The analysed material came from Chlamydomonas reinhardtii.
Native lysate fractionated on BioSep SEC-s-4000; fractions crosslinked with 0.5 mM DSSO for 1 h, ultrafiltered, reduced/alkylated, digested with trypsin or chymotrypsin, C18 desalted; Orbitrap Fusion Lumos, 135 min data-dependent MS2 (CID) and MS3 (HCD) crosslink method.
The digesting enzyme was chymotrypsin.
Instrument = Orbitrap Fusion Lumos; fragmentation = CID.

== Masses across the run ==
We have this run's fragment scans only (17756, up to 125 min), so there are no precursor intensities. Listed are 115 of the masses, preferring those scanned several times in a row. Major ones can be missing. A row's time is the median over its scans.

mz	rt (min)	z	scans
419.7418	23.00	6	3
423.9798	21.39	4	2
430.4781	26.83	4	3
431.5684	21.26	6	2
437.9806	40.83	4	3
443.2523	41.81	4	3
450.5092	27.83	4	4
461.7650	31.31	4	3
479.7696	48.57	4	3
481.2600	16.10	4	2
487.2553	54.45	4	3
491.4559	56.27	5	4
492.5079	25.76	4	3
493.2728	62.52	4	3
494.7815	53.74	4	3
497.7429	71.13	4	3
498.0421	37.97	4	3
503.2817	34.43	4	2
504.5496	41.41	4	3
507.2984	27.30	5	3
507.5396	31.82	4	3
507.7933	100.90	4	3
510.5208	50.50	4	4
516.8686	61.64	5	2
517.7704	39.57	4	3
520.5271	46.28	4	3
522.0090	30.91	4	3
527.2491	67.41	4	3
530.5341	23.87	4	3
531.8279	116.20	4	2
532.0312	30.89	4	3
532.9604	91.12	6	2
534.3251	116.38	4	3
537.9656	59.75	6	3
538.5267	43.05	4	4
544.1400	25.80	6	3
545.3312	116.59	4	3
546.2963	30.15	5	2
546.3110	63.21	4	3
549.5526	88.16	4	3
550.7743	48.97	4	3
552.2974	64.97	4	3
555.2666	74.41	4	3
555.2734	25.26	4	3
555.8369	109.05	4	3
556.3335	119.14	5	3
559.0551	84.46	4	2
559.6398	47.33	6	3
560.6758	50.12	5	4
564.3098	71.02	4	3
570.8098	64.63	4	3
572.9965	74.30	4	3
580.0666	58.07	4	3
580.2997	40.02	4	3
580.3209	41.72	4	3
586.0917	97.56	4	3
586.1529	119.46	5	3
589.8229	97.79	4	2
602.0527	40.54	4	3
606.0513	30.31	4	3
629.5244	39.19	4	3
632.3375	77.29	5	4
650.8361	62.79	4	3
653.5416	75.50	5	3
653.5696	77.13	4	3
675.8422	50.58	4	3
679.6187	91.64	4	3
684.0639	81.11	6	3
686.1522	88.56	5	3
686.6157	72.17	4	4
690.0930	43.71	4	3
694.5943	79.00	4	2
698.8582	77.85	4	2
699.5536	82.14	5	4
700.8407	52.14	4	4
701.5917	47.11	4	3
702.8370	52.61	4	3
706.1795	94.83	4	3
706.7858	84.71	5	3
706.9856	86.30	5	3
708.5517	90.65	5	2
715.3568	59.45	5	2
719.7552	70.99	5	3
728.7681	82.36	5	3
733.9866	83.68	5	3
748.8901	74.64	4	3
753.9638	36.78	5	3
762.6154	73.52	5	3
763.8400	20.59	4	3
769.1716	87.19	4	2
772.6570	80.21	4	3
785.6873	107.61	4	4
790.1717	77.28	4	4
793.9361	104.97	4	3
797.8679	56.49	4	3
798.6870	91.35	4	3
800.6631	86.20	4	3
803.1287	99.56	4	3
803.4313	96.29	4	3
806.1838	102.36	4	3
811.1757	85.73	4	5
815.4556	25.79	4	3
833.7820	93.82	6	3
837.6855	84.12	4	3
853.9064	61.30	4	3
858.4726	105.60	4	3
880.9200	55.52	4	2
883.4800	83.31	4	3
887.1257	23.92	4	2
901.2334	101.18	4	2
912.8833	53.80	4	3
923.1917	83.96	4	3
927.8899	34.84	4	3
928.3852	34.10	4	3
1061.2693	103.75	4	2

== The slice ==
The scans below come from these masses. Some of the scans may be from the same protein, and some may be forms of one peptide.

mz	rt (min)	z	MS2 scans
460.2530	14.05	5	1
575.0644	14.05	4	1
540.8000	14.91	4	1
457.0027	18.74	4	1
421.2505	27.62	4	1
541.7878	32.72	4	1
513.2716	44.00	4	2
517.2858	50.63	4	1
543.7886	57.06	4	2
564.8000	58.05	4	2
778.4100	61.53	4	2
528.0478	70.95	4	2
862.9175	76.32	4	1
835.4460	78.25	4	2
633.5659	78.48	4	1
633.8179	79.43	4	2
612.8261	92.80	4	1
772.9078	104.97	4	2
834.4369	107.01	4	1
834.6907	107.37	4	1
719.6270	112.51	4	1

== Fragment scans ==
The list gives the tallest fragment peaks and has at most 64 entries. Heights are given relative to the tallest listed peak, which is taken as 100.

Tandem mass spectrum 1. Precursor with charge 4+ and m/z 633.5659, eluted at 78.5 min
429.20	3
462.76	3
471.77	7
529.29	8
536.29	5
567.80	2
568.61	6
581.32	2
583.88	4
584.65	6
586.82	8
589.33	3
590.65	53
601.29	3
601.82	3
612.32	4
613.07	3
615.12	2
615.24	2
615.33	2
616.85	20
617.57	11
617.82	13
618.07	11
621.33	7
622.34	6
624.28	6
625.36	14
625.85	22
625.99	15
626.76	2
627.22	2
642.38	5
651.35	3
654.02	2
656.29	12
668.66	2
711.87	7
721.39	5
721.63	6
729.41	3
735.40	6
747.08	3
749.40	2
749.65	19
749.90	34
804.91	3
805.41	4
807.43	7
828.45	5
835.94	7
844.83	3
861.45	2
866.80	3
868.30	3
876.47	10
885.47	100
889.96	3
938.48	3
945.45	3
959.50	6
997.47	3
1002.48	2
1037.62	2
Rank 1: SM(ox)QRHPGIWPRPEDWLPARW
Estimated confidence: 0.90
From: Cytochrome P450 (CHLRE_08g384000v5, A0A2K3DI95)
What each peak is:
  529.29 y4
  828.45 y6
  711.87 y11++
  804.91 y12++
  861.45 y13++
  889.96 y14++
  938.48 y15++
  625.99 y15+++
  656.29 b5
  568.61 b14+++
  945.45 b15++
  617.57 p-CH4SO++++
  617.82 p-CH4SO++++ 13C
  618.07 p-CH4SO++++ 13C2
  805.41 y12++ 13C

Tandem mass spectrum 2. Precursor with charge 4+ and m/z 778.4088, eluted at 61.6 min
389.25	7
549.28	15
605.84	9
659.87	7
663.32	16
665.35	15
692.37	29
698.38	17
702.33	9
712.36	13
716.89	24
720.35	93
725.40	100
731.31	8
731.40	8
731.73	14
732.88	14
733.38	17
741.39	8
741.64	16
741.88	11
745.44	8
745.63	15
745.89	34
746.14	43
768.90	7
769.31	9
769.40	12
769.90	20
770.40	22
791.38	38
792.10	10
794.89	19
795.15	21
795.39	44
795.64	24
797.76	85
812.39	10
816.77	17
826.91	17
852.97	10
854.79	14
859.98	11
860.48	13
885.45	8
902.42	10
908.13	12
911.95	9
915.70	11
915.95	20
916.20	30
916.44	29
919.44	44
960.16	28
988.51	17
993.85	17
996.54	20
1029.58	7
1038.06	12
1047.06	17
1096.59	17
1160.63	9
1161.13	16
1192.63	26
Rank 1: AVKNLGLAGPEVEGRQVC(cam)ITVQAGNC(cam)RTL
Estimated confidence: 0.90
From: Pherophorin domain-containing protein (CHLRE_24g755997v5, A0A2K3CN56)
What each peak is:
  389.25 y3
  549.28 y4
  663.32 y5
  720.35 y6
  791.38 y7
  919.44 y8
  859.98 b17++
  996.54 b19++
  1047.06 b20++
  698.38 b20+++
  1096.59 b21++
  731.40 b21+++
  1160.63 b22++
  797.76 b23+++
  816.77 b24+++
  854.79 b25+++
  908.13 b26+++
  960.16 b27+++
  993.85 b28+++
  702.33 y6-H2O
  902.42 y8-NH3
  1038.06 b20-H2O++
  731.73 b21+++ 13C
  860.48 b17++ 13C
  1161.13 b22++ 13C

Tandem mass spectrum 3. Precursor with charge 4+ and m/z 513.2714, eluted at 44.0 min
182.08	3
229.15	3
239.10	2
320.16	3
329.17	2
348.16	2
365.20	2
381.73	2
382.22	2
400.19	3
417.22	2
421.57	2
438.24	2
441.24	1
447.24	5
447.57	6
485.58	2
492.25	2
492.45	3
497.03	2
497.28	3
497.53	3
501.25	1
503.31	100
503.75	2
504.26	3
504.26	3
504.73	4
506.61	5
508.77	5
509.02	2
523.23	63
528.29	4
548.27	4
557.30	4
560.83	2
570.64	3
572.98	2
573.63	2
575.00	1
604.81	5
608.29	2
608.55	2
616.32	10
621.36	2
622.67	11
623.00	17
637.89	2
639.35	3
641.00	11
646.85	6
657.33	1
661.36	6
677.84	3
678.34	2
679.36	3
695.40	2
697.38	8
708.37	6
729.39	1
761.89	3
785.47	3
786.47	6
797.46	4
Rank 1: RNEKETGDDIRLSTRLF
Estimated confidence: 0.90
From: Golgi apparatus protein 1 (CHLRE_01g005050v5, A8JFZ2)
What each peak is:
  503.31 y8++
  560.83 y9++
  646.85 y11++
  697.38 y12++
  761.89 y13++
  400.19 b3
  528.29 b4
  657.33 b5
  329.17 b5++
  523.23 b9++
  320.16 b5-H2O++
  508.77 p-H2O++++
  509.02 p-NH3++++

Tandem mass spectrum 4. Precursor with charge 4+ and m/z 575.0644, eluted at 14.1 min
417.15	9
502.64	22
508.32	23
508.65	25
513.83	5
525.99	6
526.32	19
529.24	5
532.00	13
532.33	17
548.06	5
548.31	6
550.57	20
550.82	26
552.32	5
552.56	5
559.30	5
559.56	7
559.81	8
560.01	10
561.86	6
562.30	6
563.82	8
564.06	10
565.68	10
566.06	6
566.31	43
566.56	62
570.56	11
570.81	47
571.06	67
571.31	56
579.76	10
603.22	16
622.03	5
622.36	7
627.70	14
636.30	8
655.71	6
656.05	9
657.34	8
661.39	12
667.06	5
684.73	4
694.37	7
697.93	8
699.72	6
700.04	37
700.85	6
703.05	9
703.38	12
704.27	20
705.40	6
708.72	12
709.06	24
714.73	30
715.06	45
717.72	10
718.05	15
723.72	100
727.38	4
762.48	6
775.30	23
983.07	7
Rank 1: KAKVRSVEKITGPKATGETC(cam)H
Estimated confidence: 0.99
From: Ferredoxin--NADP reductase, chloroplastic (CHLRE_11g476750v5, A8J6Y8)
What each peak is:
  417.15 y3
  603.22 y5
  704.27 y6
  775.30 y7
  529.24 y10++
  579.76 y11++
  636.30 y12++
  657.34 y18+++
  700.04 y19+++
  723.72 y20+++
  513.83 b9++
  697.93 b13++
  508.32 b14+++
  532.00 b15+++
  565.68 b16+++
  627.70 b18+++
  661.39 b19+++
  714.73 b20+++
  561.86 b10-NH3++
  983.07 b19-NH3++
  570.56 p-H2O++++
  570.81 p-NH3++++
  508.65 b14+++ 13C
  532.33 b15+++ 13C
  571.06 p-NH3++++ 13C
  571.31 p-NH3++++ 13C2
  715.06 b20+++ 13C

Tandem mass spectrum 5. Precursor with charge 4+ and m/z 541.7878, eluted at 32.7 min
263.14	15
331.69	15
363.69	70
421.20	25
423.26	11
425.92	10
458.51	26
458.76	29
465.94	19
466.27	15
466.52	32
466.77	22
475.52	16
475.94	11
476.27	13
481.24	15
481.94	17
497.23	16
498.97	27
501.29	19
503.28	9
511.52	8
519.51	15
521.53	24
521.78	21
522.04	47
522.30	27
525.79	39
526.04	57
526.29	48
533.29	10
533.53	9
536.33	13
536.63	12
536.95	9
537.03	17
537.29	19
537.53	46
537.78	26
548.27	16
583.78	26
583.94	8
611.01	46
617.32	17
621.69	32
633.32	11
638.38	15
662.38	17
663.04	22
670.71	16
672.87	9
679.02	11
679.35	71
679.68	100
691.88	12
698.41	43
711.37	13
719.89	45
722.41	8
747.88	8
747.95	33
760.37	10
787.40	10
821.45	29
Rank 1: KWVQATGKVPIDDM(ox)RRTF
Estimated confidence: 0.90
From: Phosphoribosylformylglycinamidine cyclo-ligase (CHLRE_07g318750v5, A8I6R4)
What each peak is:
  363.69 y5++
  421.20 y6++
  583.78 y9++
  633.32 y10++
  617.32 y16+++
  679.35 y17+++
  662.38 b12++
  719.89 b13++
  331.69 y5-CH4SO++
  711.37 b13-NH3++
  525.79 p-CH4SO++++
  537.29 p-H2O++++
  537.53 p-NH3++++
  526.04 p-CH4SO++++ 13C
  526.29 p-CH4SO++++ 13C2
  537.78 p-NH3++++ 13C
  679.68 y17+++ 13C

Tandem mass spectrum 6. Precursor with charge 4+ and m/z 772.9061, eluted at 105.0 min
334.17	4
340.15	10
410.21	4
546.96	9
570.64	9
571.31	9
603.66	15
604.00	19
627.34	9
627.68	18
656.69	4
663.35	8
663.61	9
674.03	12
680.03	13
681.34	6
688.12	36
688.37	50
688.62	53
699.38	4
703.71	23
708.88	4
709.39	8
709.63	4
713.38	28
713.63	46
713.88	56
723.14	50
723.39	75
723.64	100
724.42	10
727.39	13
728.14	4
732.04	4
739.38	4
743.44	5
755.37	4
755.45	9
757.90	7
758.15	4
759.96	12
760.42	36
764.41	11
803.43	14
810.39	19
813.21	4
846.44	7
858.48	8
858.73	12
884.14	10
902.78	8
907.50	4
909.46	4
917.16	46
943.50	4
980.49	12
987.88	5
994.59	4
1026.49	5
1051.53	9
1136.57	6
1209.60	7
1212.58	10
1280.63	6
Rank 1: ARSAAEAARAAAAAARTAAVASAAAVEELVTGY
Estimated confidence: 0.90
From: Cytochrome P450 (CHLRE_08g384000v5, A0A2K3DI95)
What each peak is:
  340.15 y3
  681.34 y6
  810.39 y7
  909.46 y8
  980.49 y9
  1051.53 y10
  1209.60 y12
  1280.63 y13
  546.96 b18+++
  570.64 b19+++
  603.66 b20+++
  680.03 b23+++
  703.71 b24+++
  727.39 b25+++
  760.42 b26+++
  803.43 b27+++
  846.44 b28+++
  884.14 b29+++
  917.16 b30+++
  604.00 b20+++ 13C

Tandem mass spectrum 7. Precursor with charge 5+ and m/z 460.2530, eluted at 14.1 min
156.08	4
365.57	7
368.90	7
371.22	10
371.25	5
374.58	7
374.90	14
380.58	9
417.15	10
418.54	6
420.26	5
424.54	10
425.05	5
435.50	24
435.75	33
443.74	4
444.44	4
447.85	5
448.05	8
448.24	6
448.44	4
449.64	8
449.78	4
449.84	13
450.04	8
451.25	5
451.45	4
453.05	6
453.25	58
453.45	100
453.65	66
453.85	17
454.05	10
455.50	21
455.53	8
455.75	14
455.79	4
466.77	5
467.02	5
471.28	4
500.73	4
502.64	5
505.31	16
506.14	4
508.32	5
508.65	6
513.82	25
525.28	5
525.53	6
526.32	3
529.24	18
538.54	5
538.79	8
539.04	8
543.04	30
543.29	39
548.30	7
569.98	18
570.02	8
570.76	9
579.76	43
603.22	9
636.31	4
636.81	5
Same neutral mass as scan 4, at another charge and at about the same time. Recurring here: scan 4's b9++, b14+++, y3, y5, y10++, y11++ and y12++.
Rank 1: KAKVRSVEKITGPKATGETC(cam)H
Estimated confidence: 0.90
From: Ferredoxin--NADP reductase, chloroplastic (CHLRE_11g476750v5, A8J6Y8)
What each peak is:
  156.08 y1
  417.15 y3
  603.22 y5
  500.73 y9++
  529.24 y10++
  579.76 y11++
  636.31 y12++
  424.54 y12+++
  449.78 b8++
  513.82 b9++
  380.58 b10+++
  508.32 b14+++
  570.76 y11-H2O++
  505.31 b9-NH3++
  508.65 b14+++ 13C
  636.81 y12++ 13C

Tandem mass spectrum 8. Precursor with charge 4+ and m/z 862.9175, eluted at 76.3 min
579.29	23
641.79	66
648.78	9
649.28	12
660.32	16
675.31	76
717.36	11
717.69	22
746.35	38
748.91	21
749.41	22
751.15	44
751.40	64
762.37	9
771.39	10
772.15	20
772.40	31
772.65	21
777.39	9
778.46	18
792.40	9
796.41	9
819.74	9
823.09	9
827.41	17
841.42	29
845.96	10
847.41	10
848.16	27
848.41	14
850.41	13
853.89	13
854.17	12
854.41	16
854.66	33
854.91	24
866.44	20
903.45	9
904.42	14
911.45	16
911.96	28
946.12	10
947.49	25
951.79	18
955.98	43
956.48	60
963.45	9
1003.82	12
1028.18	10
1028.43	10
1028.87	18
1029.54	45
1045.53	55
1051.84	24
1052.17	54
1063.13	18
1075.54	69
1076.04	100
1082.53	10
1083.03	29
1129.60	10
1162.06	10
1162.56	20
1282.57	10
Rank 1: unknown

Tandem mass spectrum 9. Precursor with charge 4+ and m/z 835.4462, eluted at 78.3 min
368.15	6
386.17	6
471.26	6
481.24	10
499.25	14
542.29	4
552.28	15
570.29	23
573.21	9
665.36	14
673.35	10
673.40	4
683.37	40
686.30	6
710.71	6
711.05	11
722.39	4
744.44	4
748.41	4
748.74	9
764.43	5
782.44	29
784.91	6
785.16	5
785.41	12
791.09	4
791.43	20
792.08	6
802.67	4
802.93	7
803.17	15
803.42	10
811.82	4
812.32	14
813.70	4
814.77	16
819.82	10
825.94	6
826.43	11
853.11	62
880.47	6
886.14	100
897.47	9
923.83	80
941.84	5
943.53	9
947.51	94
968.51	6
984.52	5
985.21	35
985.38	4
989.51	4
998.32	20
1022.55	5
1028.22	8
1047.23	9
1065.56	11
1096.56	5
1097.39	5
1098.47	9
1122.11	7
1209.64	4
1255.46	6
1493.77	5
Rank 1: AGAGELALVDAQISASDSAAGKAAAAKGAAAAARTAAL
Estimated confidence: 0.90
From: Cytochrome P450 (CHLRE_08g384000v5, A0A2K3DI95)
What each peak is:
  673.40 y7
  744.44 y8
  943.53 y11
  1065.56 y25++
  710.71 y25+++
  1122.11 y26++
  748.41 y26+++
  791.09 y27+++
  814.77 y28+++
  853.11 y29+++
  886.14 y30+++
  923.83 y31+++
  947.51 y32+++
  985.21 y33+++
  1028.22 y34+++
  1047.23 y35+++
  386.17 b5
  499.25 b6
  570.29 b7
  683.37 b8
  782.44 b9
  897.47 b10
  968.51 b11
  1096.56 b12
  1209.64 b13
  368.15 b5-H2O
  481.24 b6-H2O
  552.28 b7-H2O
  665.36 b8-H2O
  764.43 b9-H2O
  471.26 a6
  542.29 a7
  711.05 y25+++ 13C
  748.74 y26+++ 13C

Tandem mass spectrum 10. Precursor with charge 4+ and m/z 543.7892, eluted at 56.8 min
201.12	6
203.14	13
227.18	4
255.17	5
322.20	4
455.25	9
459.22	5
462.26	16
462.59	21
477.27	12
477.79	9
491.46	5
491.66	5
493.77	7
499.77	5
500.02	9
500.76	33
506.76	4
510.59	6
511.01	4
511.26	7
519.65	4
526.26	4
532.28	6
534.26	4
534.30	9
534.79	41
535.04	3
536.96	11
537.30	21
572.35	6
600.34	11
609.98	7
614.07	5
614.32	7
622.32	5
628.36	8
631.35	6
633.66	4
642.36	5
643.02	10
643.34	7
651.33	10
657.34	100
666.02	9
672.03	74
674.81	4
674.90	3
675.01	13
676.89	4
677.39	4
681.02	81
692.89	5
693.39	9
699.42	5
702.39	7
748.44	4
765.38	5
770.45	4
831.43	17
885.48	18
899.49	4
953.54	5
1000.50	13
Rank 1: SASGADASKAAAAKAAAEAARAAAL
Estimated confidence: 0.85
From: Cytochrome P450 (CHLRE_08g384000v5, A0A2K3DI95)
What each peak is:
  203.14 y2
  572.35 y6
  322.20 y7++
  628.36 y14++
  643.02 y22+++
  672.03 y23+++
  459.22 b11++
  765.38 b18++
  510.59 b18+++
  609.98 b21+++
  633.66 b22+++
  657.34 b23+++
  681.02 b24+++

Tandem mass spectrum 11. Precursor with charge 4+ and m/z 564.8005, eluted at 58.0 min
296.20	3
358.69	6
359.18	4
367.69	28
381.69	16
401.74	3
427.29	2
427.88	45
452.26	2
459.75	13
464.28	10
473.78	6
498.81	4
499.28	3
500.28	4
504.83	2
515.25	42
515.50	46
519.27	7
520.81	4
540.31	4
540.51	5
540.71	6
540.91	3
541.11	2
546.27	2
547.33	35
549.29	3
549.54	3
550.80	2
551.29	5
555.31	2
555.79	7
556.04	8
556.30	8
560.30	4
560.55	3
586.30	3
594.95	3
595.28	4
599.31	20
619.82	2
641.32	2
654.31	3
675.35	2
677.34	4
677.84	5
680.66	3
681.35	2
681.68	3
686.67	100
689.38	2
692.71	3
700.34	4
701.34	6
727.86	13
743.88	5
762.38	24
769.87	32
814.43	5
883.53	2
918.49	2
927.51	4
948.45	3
Rank 1: TIKSGTTLTDLSM(ox)DKTKTLW
Estimated confidence: 0.90
From: Pherophorin domain-containing protein (CHLRE_24g755997v5, A0A2K3CN56)
What each peak is:
  619.82 y10++
  677.34 y11++
  727.86 y12++
  681.35 y18+++
  689.38 b7
  401.74 b8++
  452.26 b9++
  560.30 p-H2O++++
  560.55 p-NH3++++
  677.84 y11++ 13C
  681.68 y18+++ 13C

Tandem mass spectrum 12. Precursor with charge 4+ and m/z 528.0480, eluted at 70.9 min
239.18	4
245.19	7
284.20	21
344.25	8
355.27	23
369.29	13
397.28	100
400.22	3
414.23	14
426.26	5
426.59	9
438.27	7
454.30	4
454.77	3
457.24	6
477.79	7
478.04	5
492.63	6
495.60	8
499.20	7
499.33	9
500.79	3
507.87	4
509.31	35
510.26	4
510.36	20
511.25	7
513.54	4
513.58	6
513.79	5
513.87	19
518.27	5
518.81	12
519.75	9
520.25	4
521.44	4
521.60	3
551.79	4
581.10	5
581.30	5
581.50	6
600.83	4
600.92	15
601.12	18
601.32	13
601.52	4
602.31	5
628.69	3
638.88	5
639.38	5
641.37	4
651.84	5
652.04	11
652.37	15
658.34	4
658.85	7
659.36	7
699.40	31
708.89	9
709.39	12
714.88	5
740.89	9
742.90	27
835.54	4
Rank 1: GPAARKVLDQLVAAGKRDGW selected as M+1
Estimated confidence: 0.80
From: MI domain-containing protein (CHLRE_09g415800v5, A0A2K3DG12), if the peptide is right
What each peak is:
  600.83 y11++
  658.34 y12++
  714.88 y13++
  652.04 y18+++
  513.54 y19++++
  454.77 b9++
  513.79 y19++++ 13C
  652.37 y18+++ 13C
  658.85 y12++ 13C

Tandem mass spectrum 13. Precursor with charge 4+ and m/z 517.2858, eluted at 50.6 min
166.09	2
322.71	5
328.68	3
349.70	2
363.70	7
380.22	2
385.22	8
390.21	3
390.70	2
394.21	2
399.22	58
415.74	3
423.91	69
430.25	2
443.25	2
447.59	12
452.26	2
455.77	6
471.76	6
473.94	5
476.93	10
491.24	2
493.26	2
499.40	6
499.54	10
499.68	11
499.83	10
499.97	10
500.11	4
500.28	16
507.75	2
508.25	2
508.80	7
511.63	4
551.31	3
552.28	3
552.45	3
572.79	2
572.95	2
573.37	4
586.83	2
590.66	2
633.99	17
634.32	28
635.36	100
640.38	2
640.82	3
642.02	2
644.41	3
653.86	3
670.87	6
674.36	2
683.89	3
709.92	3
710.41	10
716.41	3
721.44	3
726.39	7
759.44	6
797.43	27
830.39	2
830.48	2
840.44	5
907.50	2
Rank 1: AAQRDALAPAFRPDAVRQL
Estimated confidence: 0.90
From: Cytochrome P450 (CHLRE_08g384000v5, A0A2K3DI95)
What each peak is:
  551.31 y9++
  586.83 y10++
  635.36 y11++
  423.91 y11+++
  670.87 y12++
  447.59 y12+++
  642.02 y17+++
  726.39 b7
  363.70 b7++
  797.43 b8
  399.22 b8++
  390.21 b8-H2O++
  390.70 b8-NH3++
  674.36 b13-H2O++

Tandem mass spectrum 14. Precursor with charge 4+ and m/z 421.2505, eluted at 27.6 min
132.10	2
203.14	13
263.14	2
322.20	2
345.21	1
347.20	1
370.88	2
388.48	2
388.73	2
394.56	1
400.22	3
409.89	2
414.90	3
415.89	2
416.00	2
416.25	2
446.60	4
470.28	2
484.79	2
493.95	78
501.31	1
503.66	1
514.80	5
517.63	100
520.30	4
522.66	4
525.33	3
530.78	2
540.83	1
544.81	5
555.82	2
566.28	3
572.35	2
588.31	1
Rank 1: AAKTAAARGAVAAARAAAL
Estimated confidence: 0.90
From: Cytochrome P450 (CHLRE_08g384000v5, A0A2K3DI95)
What each peak is:
  132.10 y1
  203.14 y2
  345.21 y4
  501.31 y5
  572.35 y6
  322.20 y7++
  484.79 b11++
  520.30 b12++
  347.20 b12+++
  555.82 b13++
  370.88 b13+++
  394.56 b14+++
  446.60 b15+++
  470.28 b16+++
  493.95 b17+++
  517.63 b18+++

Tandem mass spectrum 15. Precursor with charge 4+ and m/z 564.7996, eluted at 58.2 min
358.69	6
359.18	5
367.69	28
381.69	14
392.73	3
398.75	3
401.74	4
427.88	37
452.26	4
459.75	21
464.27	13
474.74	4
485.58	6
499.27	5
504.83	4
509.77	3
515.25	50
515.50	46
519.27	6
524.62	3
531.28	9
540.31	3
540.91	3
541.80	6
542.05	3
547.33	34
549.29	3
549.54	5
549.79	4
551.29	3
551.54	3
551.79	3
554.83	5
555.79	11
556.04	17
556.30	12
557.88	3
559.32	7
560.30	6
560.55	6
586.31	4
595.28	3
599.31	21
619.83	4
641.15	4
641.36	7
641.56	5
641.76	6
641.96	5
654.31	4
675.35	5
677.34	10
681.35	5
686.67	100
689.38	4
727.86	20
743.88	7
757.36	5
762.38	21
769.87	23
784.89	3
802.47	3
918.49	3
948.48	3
The same precursor as scan 11 and at about the same time. Recurring here: scan 11's b7, b8++, b9++, y10++, y11++, y12++ and y18+++.
Rank 1: TIKSGTTLTDLSM(ox)DKTKTLW
Estimated confidence: 0.90
From: Pherophorin domain-containing protein (CHLRE_24g755997v5, A0A2K3CN56)
What each peak is:
  547.33 y4
  619.83 y10++
  677.34 y11++
  727.86 y12++
  485.58 y12+++
  681.35 y18+++
  689.38 b7
  802.47 b8
  401.74 b8++
  452.26 b9++
  509.77 b10++
  948.48 y17-H2O++
  392.73 b8-H2O++
  560.30 p-H2O++++
  560.55 p-NH3++++

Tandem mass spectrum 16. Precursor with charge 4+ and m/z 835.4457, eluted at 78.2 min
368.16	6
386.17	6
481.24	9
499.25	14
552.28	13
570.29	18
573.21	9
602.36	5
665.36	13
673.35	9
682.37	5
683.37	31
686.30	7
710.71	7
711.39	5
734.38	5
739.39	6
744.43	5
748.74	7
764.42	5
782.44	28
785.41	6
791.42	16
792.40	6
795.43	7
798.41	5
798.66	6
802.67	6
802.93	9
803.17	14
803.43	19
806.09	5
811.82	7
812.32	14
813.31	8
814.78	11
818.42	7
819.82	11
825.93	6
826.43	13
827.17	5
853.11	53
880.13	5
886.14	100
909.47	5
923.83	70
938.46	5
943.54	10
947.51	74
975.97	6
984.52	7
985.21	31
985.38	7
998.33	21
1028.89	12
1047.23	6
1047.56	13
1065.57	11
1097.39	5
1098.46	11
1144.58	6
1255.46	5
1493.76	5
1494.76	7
Same precursor as scan 9 and at about the same time. The peaks in common include that scan's y25+++, y28+++, y29+++, y30+++, y31+++, y32+++, y33+++ and y35+++.
Rank 1: AGAGELALVDAQISASDSAAGKAAAAKGAAAAARTAAL
Estimated confidence: 0.90
From: Cytochrome P450 (CHLRE_08g384000v5, A0A2K3DI95)
What each peak is:
  602.36 y6
  744.43 y8
  943.54 y11
  1065.57 y25++
  710.71 y25+++
  814.78 y28+++
  853.11 y29+++
  886.14 y30+++
  923.83 y31+++
  947.51 y32+++
  985.21 y33+++
  1047.23 y35+++
  803.43 y36++++
  386.17 b5
  499.25 b6
  570.29 b7
  683.37 b8
  782.44 b9
  818.42 b28+++
  368.16 b5-H2O
  481.24 b6-H2O
  552.28 b7-H2O
  665.36 b8-H2O
  764.42 b9-H2O
  1047.56 y35+++ 13C

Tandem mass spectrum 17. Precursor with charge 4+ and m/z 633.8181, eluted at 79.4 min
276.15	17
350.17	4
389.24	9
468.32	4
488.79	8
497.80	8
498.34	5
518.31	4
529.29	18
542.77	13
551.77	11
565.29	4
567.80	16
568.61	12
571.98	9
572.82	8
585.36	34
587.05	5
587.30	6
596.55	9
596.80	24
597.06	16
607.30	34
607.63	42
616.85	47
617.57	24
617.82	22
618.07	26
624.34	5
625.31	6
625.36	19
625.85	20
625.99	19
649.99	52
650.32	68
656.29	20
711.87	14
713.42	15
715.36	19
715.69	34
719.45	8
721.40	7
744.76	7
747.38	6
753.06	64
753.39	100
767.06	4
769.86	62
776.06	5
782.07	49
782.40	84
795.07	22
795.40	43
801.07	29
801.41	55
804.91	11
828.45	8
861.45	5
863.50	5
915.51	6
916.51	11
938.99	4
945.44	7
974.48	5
Rank 1: SM(ox)QRHPGIWPRPEDWLPARW selected as M+1
Estimated confidence: 0.90
From: Cytochrome P450 (CHLRE_08g384000v5, A0A2K3DI95)
What each peak is:
  529.29 y4
  828.45 y6
  711.87 y11++
  804.91 y12++
  861.45 y13++
  625.99 y15+++
  656.29 b5
  568.61 b14+++
  945.44 b15++
  617.57 p-CH4SO++++
  617.82 p-CH4SO++++ 13C
  618.07 p-CH4SO++++ 13C2

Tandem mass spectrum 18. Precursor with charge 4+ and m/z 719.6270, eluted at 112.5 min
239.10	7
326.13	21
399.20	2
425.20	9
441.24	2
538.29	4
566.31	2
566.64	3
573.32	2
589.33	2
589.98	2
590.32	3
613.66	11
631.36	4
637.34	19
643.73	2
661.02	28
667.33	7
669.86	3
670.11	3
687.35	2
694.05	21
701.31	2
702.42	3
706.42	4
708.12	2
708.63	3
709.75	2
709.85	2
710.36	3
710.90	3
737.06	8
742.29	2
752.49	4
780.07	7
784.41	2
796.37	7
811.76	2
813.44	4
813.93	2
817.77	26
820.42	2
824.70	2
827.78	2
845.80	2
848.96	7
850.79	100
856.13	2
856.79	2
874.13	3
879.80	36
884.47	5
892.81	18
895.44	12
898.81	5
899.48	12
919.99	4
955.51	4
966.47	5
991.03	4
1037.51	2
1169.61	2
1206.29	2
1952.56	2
Rank 1: ASAASARVAADAARTAALAAAAAVEELVSGY
Estimated confidence: 0.90
From: Cytochrome P450 (CHLRE_08g384000v5, A0A2K3DI95)
What each peak is:
  239.10 y2
  326.13 y3
  425.20 y4
  538.29 y5
  667.33 y6
  796.37 y7
  895.44 y8
  966.47 y9
  1037.51 y10
  813.44 b18++
  848.96 b19++
  566.31 b19+++
  884.47 b20++
  589.98 b20+++
  919.99 b21++
  613.66 b21+++
  955.51 b22++
  637.34 b22+++
  991.03 b23++
  661.02 b23+++
  694.05 b24+++
  737.06 b25+++
  1169.61 b26++
  780.07 b26+++
  817.77 b27+++
  850.79 b28+++
  879.80 b29+++
  898.81 b30+++
  566.64 b19+++ 13C

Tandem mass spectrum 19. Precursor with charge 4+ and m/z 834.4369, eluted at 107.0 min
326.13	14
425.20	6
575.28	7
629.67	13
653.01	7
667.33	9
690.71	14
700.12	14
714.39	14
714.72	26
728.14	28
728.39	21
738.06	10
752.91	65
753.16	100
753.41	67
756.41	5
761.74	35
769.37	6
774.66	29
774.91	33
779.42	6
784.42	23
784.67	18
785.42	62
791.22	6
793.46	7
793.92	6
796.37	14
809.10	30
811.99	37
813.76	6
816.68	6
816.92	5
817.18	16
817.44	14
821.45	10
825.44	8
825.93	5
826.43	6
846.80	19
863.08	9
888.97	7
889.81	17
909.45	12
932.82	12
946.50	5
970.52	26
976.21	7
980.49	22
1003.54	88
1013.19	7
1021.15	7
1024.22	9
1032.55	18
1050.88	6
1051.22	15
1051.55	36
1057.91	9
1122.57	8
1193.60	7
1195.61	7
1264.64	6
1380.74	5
Rank 1: SASGSAGSKAAAAKGAAAAARTAALAAAAALEELVSGY selected as M+1
Estimated confidence: 0.90
From: Cytochrome P450 (CHLRE_08g384000v5, A0A2K3DI95)
What each peak is:
  326.13 y3
  425.20 y4
  667.33 y6
  796.37 y7
  909.45 y8
  980.49 y9
  1051.55 y10
  1122.57 y11
  1193.60 y12
  1264.64 y13
  888.97 y18++
  779.42 b20++
  653.01 b24+++
  690.71 b25+++
  714.39 b26+++
  738.06 b27+++
  761.74 b28+++
  785.42 b29+++
  809.10 b30+++
  846.80 b31+++
  889.81 b32+++
  932.82 b33+++
  970.52 b34+++
  1003.54 b35+++
  1032.55 b36+++
  714.72 b26+++ 13C

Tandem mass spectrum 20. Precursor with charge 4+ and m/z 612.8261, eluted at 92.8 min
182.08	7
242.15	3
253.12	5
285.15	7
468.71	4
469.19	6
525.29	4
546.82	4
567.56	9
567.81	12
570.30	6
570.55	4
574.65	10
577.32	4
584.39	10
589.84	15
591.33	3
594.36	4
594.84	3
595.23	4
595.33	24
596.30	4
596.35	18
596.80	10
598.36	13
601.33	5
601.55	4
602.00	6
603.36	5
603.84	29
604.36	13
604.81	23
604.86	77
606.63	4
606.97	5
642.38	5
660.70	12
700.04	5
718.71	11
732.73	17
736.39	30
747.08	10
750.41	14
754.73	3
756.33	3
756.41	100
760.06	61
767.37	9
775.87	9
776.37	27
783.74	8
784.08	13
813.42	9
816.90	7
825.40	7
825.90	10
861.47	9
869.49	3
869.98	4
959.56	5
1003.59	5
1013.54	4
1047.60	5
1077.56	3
Rank 1: VAAPSKTEEEVKNLEKLISEAY
Estimated confidence: 0.90
From: Uncharacterized protein (CHLRE_12g494750v5, A8JDN4)
What each peak is:
  182.08 y1
  253.12 y2
  469.19 y4
  736.39 y19+++
  760.06 y20+++
  570.30 y20++++
  783.74 y21+++
  242.15 b3
  813.42 b15++
  660.70 b18+++
  732.73 b20+++
  756.41 b21+++
  570.55 y20++++ 13C
  784.08 y21+++ 13C

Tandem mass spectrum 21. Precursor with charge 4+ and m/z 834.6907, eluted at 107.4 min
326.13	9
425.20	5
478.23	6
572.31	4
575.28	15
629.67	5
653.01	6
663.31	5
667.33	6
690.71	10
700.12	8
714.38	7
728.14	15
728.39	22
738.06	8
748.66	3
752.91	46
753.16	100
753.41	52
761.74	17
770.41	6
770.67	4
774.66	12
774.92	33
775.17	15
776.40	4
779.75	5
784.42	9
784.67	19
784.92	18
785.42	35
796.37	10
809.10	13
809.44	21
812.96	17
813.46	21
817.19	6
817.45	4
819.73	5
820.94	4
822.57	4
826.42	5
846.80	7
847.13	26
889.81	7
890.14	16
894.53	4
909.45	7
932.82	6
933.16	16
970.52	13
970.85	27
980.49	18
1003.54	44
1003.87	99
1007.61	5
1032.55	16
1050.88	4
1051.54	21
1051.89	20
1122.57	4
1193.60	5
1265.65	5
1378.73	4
Rank 1: SASGSAGSKAAAAKGAAAAARTAALAAAAALEELVSGY selected as M+2
Estimated confidence: 0.90
From: Cytochrome P450 (CHLRE_08g384000v5, A0A2K3DI95)
What each peak is:
  326.13 y3
  425.20 y4
  667.33 y6
  796.37 y7
  909.45 y8
  980.49 y9
  1122.57 y11
  1193.60 y12
  653.01 b24+++
  690.71 b25+++
  714.38 b26+++
  738.06 b27+++
  761.74 b28+++
  785.42 b29+++
  809.10 b30+++
  846.80 b31+++
  889.81 b32+++
  932.82 b33+++
  970.52 b34+++
  1003.54 b35+++
  1032.55 b36+++
  809.44 b30+++ 13C
  847.13 b31+++ 13C
  890.14 b32+++ 13C
  933.16 b33+++ 13C
  970.85 b34+++ 13C
  1003.87 b35+++ 13C

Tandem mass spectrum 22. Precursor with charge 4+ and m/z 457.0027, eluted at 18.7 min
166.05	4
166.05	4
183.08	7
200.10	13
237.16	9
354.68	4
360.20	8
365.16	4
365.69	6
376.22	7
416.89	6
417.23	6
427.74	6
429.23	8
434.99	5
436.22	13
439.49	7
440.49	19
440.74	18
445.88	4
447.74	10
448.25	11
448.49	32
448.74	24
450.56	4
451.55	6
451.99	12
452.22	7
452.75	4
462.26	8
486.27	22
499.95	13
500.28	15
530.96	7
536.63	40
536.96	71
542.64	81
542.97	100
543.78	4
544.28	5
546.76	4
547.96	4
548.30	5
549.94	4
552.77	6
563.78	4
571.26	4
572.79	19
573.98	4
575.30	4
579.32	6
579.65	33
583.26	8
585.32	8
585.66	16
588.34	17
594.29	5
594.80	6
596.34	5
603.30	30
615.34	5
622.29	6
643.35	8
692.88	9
Rank 1: AQQIVAKDPNTADGRKL
Estimated confidence: 0.99
From: Peptidase M11 gametolysin domain-containing protein (CHLRE_17g718468v5, A0A2K3CQ46)
What each peak is:
  237.16 y4++
  588.34 y5
  486.27 y9++
  543.78 y10++
  643.35 y12++
  429.23 y12+++
  692.88 y13++
  462.26 y13+++
  499.95 y14+++
  542.64 y15+++
  585.32 y16+++
  200.10 b2
  427.74 b8++
  183.08 b2-NH3
  575.30 b11-NH3++
  452.75 p-NH3++++
  500.28 y14+++ 13C
  542.97 y15+++ 13C
  544.28 y10++ 13C
  585.66 y16+++ 13C

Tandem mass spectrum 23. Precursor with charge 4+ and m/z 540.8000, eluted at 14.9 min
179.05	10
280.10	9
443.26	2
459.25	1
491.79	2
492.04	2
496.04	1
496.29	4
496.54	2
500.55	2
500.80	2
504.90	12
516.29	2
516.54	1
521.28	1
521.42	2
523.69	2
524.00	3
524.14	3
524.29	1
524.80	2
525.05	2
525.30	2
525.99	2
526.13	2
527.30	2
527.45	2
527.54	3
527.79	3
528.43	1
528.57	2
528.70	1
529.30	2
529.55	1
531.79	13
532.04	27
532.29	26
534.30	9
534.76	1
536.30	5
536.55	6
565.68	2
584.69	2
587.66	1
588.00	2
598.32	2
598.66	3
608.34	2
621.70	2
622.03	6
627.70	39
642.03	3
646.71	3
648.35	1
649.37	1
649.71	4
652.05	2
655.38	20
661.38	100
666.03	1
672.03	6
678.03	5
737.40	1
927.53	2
Rank 1: KAKVRSVEKITGPKATGETC(cam)
Estimated confidence: 0.40
From: Ferredoxin--NADP reductase, chloroplastic (CHLRE_11g476750v5, A8J6Y8), if the peptide is right
What each peak is:
  179.05 y1
  280.10 y2
  678.03 y19+++
  565.68 b16+++
  584.69 b17+++
  627.70 b18+++
  661.38 b19+++
  536.30 p-H2O++++
  536.55 p-NH3++++

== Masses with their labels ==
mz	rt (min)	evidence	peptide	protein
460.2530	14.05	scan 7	KAKVRSVEKITGPKATGETC(cam)H	Ferredoxin--NADP reductase, chloroplastic (A8J6Y8)
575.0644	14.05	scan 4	KAKVRSVEKITGPKATGETC(cam)H	Ferredoxin--NADP reductase, chloroplastic (A8J6Y8)
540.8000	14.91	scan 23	KAKVRSVEKITGPKATGETC(cam) (only a guess)	Ferredoxin--NADP reductase, chloroplastic (A8J6Y8), if the peptide is right
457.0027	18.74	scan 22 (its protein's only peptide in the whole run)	AQQIVAKDPNTADGRKL	Peptidase M11 gametolysin domain-containing protein (A0A2K3CQ46) (rests on one peptide)
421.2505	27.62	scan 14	AAKTAAARGAVAAARAAAL	Cytochrome P450 (A0A2K3DI95)
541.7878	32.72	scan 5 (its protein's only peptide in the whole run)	KWVQATGKVPIDDM(ox)RRTF	Phosphoribosylformylglycinamidine cyclo-ligase (A8I6R4) (rests on one peptide)
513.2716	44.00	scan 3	RNEKETGDDIRLSTRLF	Golgi apparatus protein 1 (A8JFZ2)
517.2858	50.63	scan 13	AAQRDALAPAFRPDAVRQL	Cytochrome P450 (A0A2K3DI95)
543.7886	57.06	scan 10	SASGADASKAAAAKAAAEAARAAAL	Cytochrome P450 (A0A2K3DI95)
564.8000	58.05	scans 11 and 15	TIKSGTTLTDLSM(ox)DKTKTLW	Pherophorin domain-containing protein (A0A2K3CN56)
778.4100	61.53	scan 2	AVKNLGLAGPEVEGRQVC(cam)ITVQAGNC(cam)RTL	Pherophorin domain-containing protein (A0A2K3CN56)
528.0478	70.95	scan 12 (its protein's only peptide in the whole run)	GPAARKVLDQLVAAGKRDGW selected as M+1 (uncertain)	MI domain-containing protein (A0A2K3DG12), if the peptide is right (rests on one peptide)
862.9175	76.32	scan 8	unknown	-
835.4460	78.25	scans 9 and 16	AGAGELALVDAQISASDSAAGKAAAAKGAAAAARTAAL	Cytochrome P450 (A0A2K3DI95)
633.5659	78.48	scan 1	SM(ox)QRHPGIWPRPEDWLPARW	Cytochrome P450 (A0A2K3DI95)
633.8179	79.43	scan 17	SM(ox)QRHPGIWPRPEDWLPARW selected as M+1	Cytochrome P450 (A0A2K3DI95)
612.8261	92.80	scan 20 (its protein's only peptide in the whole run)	VAAPSKTEEEVKNLEKLISEAY	Uncharacterized protein (A8JDN4) (rests on one peptide)
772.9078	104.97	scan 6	ARSAAEAARAAAAAARTAAVASAAAVEELVTGY	Cytochrome P450 (A0A2K3DI95)
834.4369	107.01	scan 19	SASGSAGSKAAAAKGAAAAARTAALAAAAALEELVSGY selected as M+1	Cytochrome P450 (A0A2K3DI95)
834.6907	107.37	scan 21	SASGSAGSKAAAAKGAAAAARTAALAAAAALEELVSGY selected as M+2	Cytochrome P450 (A0A2K3DI95)
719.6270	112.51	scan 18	ASAASARVAADAARTAALAAAAAVEELVSGY	Cytochrome P450 (A0A2K3DI95)

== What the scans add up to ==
- Scans 1, 6, 9, 10, 13, 14, 16, 17, 18, 19 and 21: 8 peptides of Cytochrome P450 (CHLRE_08g384000v5, A0A2K3DI95). These scans cover residues 171-189, 590-622, 665-695, 723-741, 1037-1061, 1255-1292, 1370-1407 and 1762-1781 of its 1869 residues.
- Scans 2, 11 and 15: 2 peptides of Pherophorin domain-containing protein (CHLRE_24g755997v5, A0A2K3CN56). These scans cover residues 182-210 and 601-620 of its 648 residues.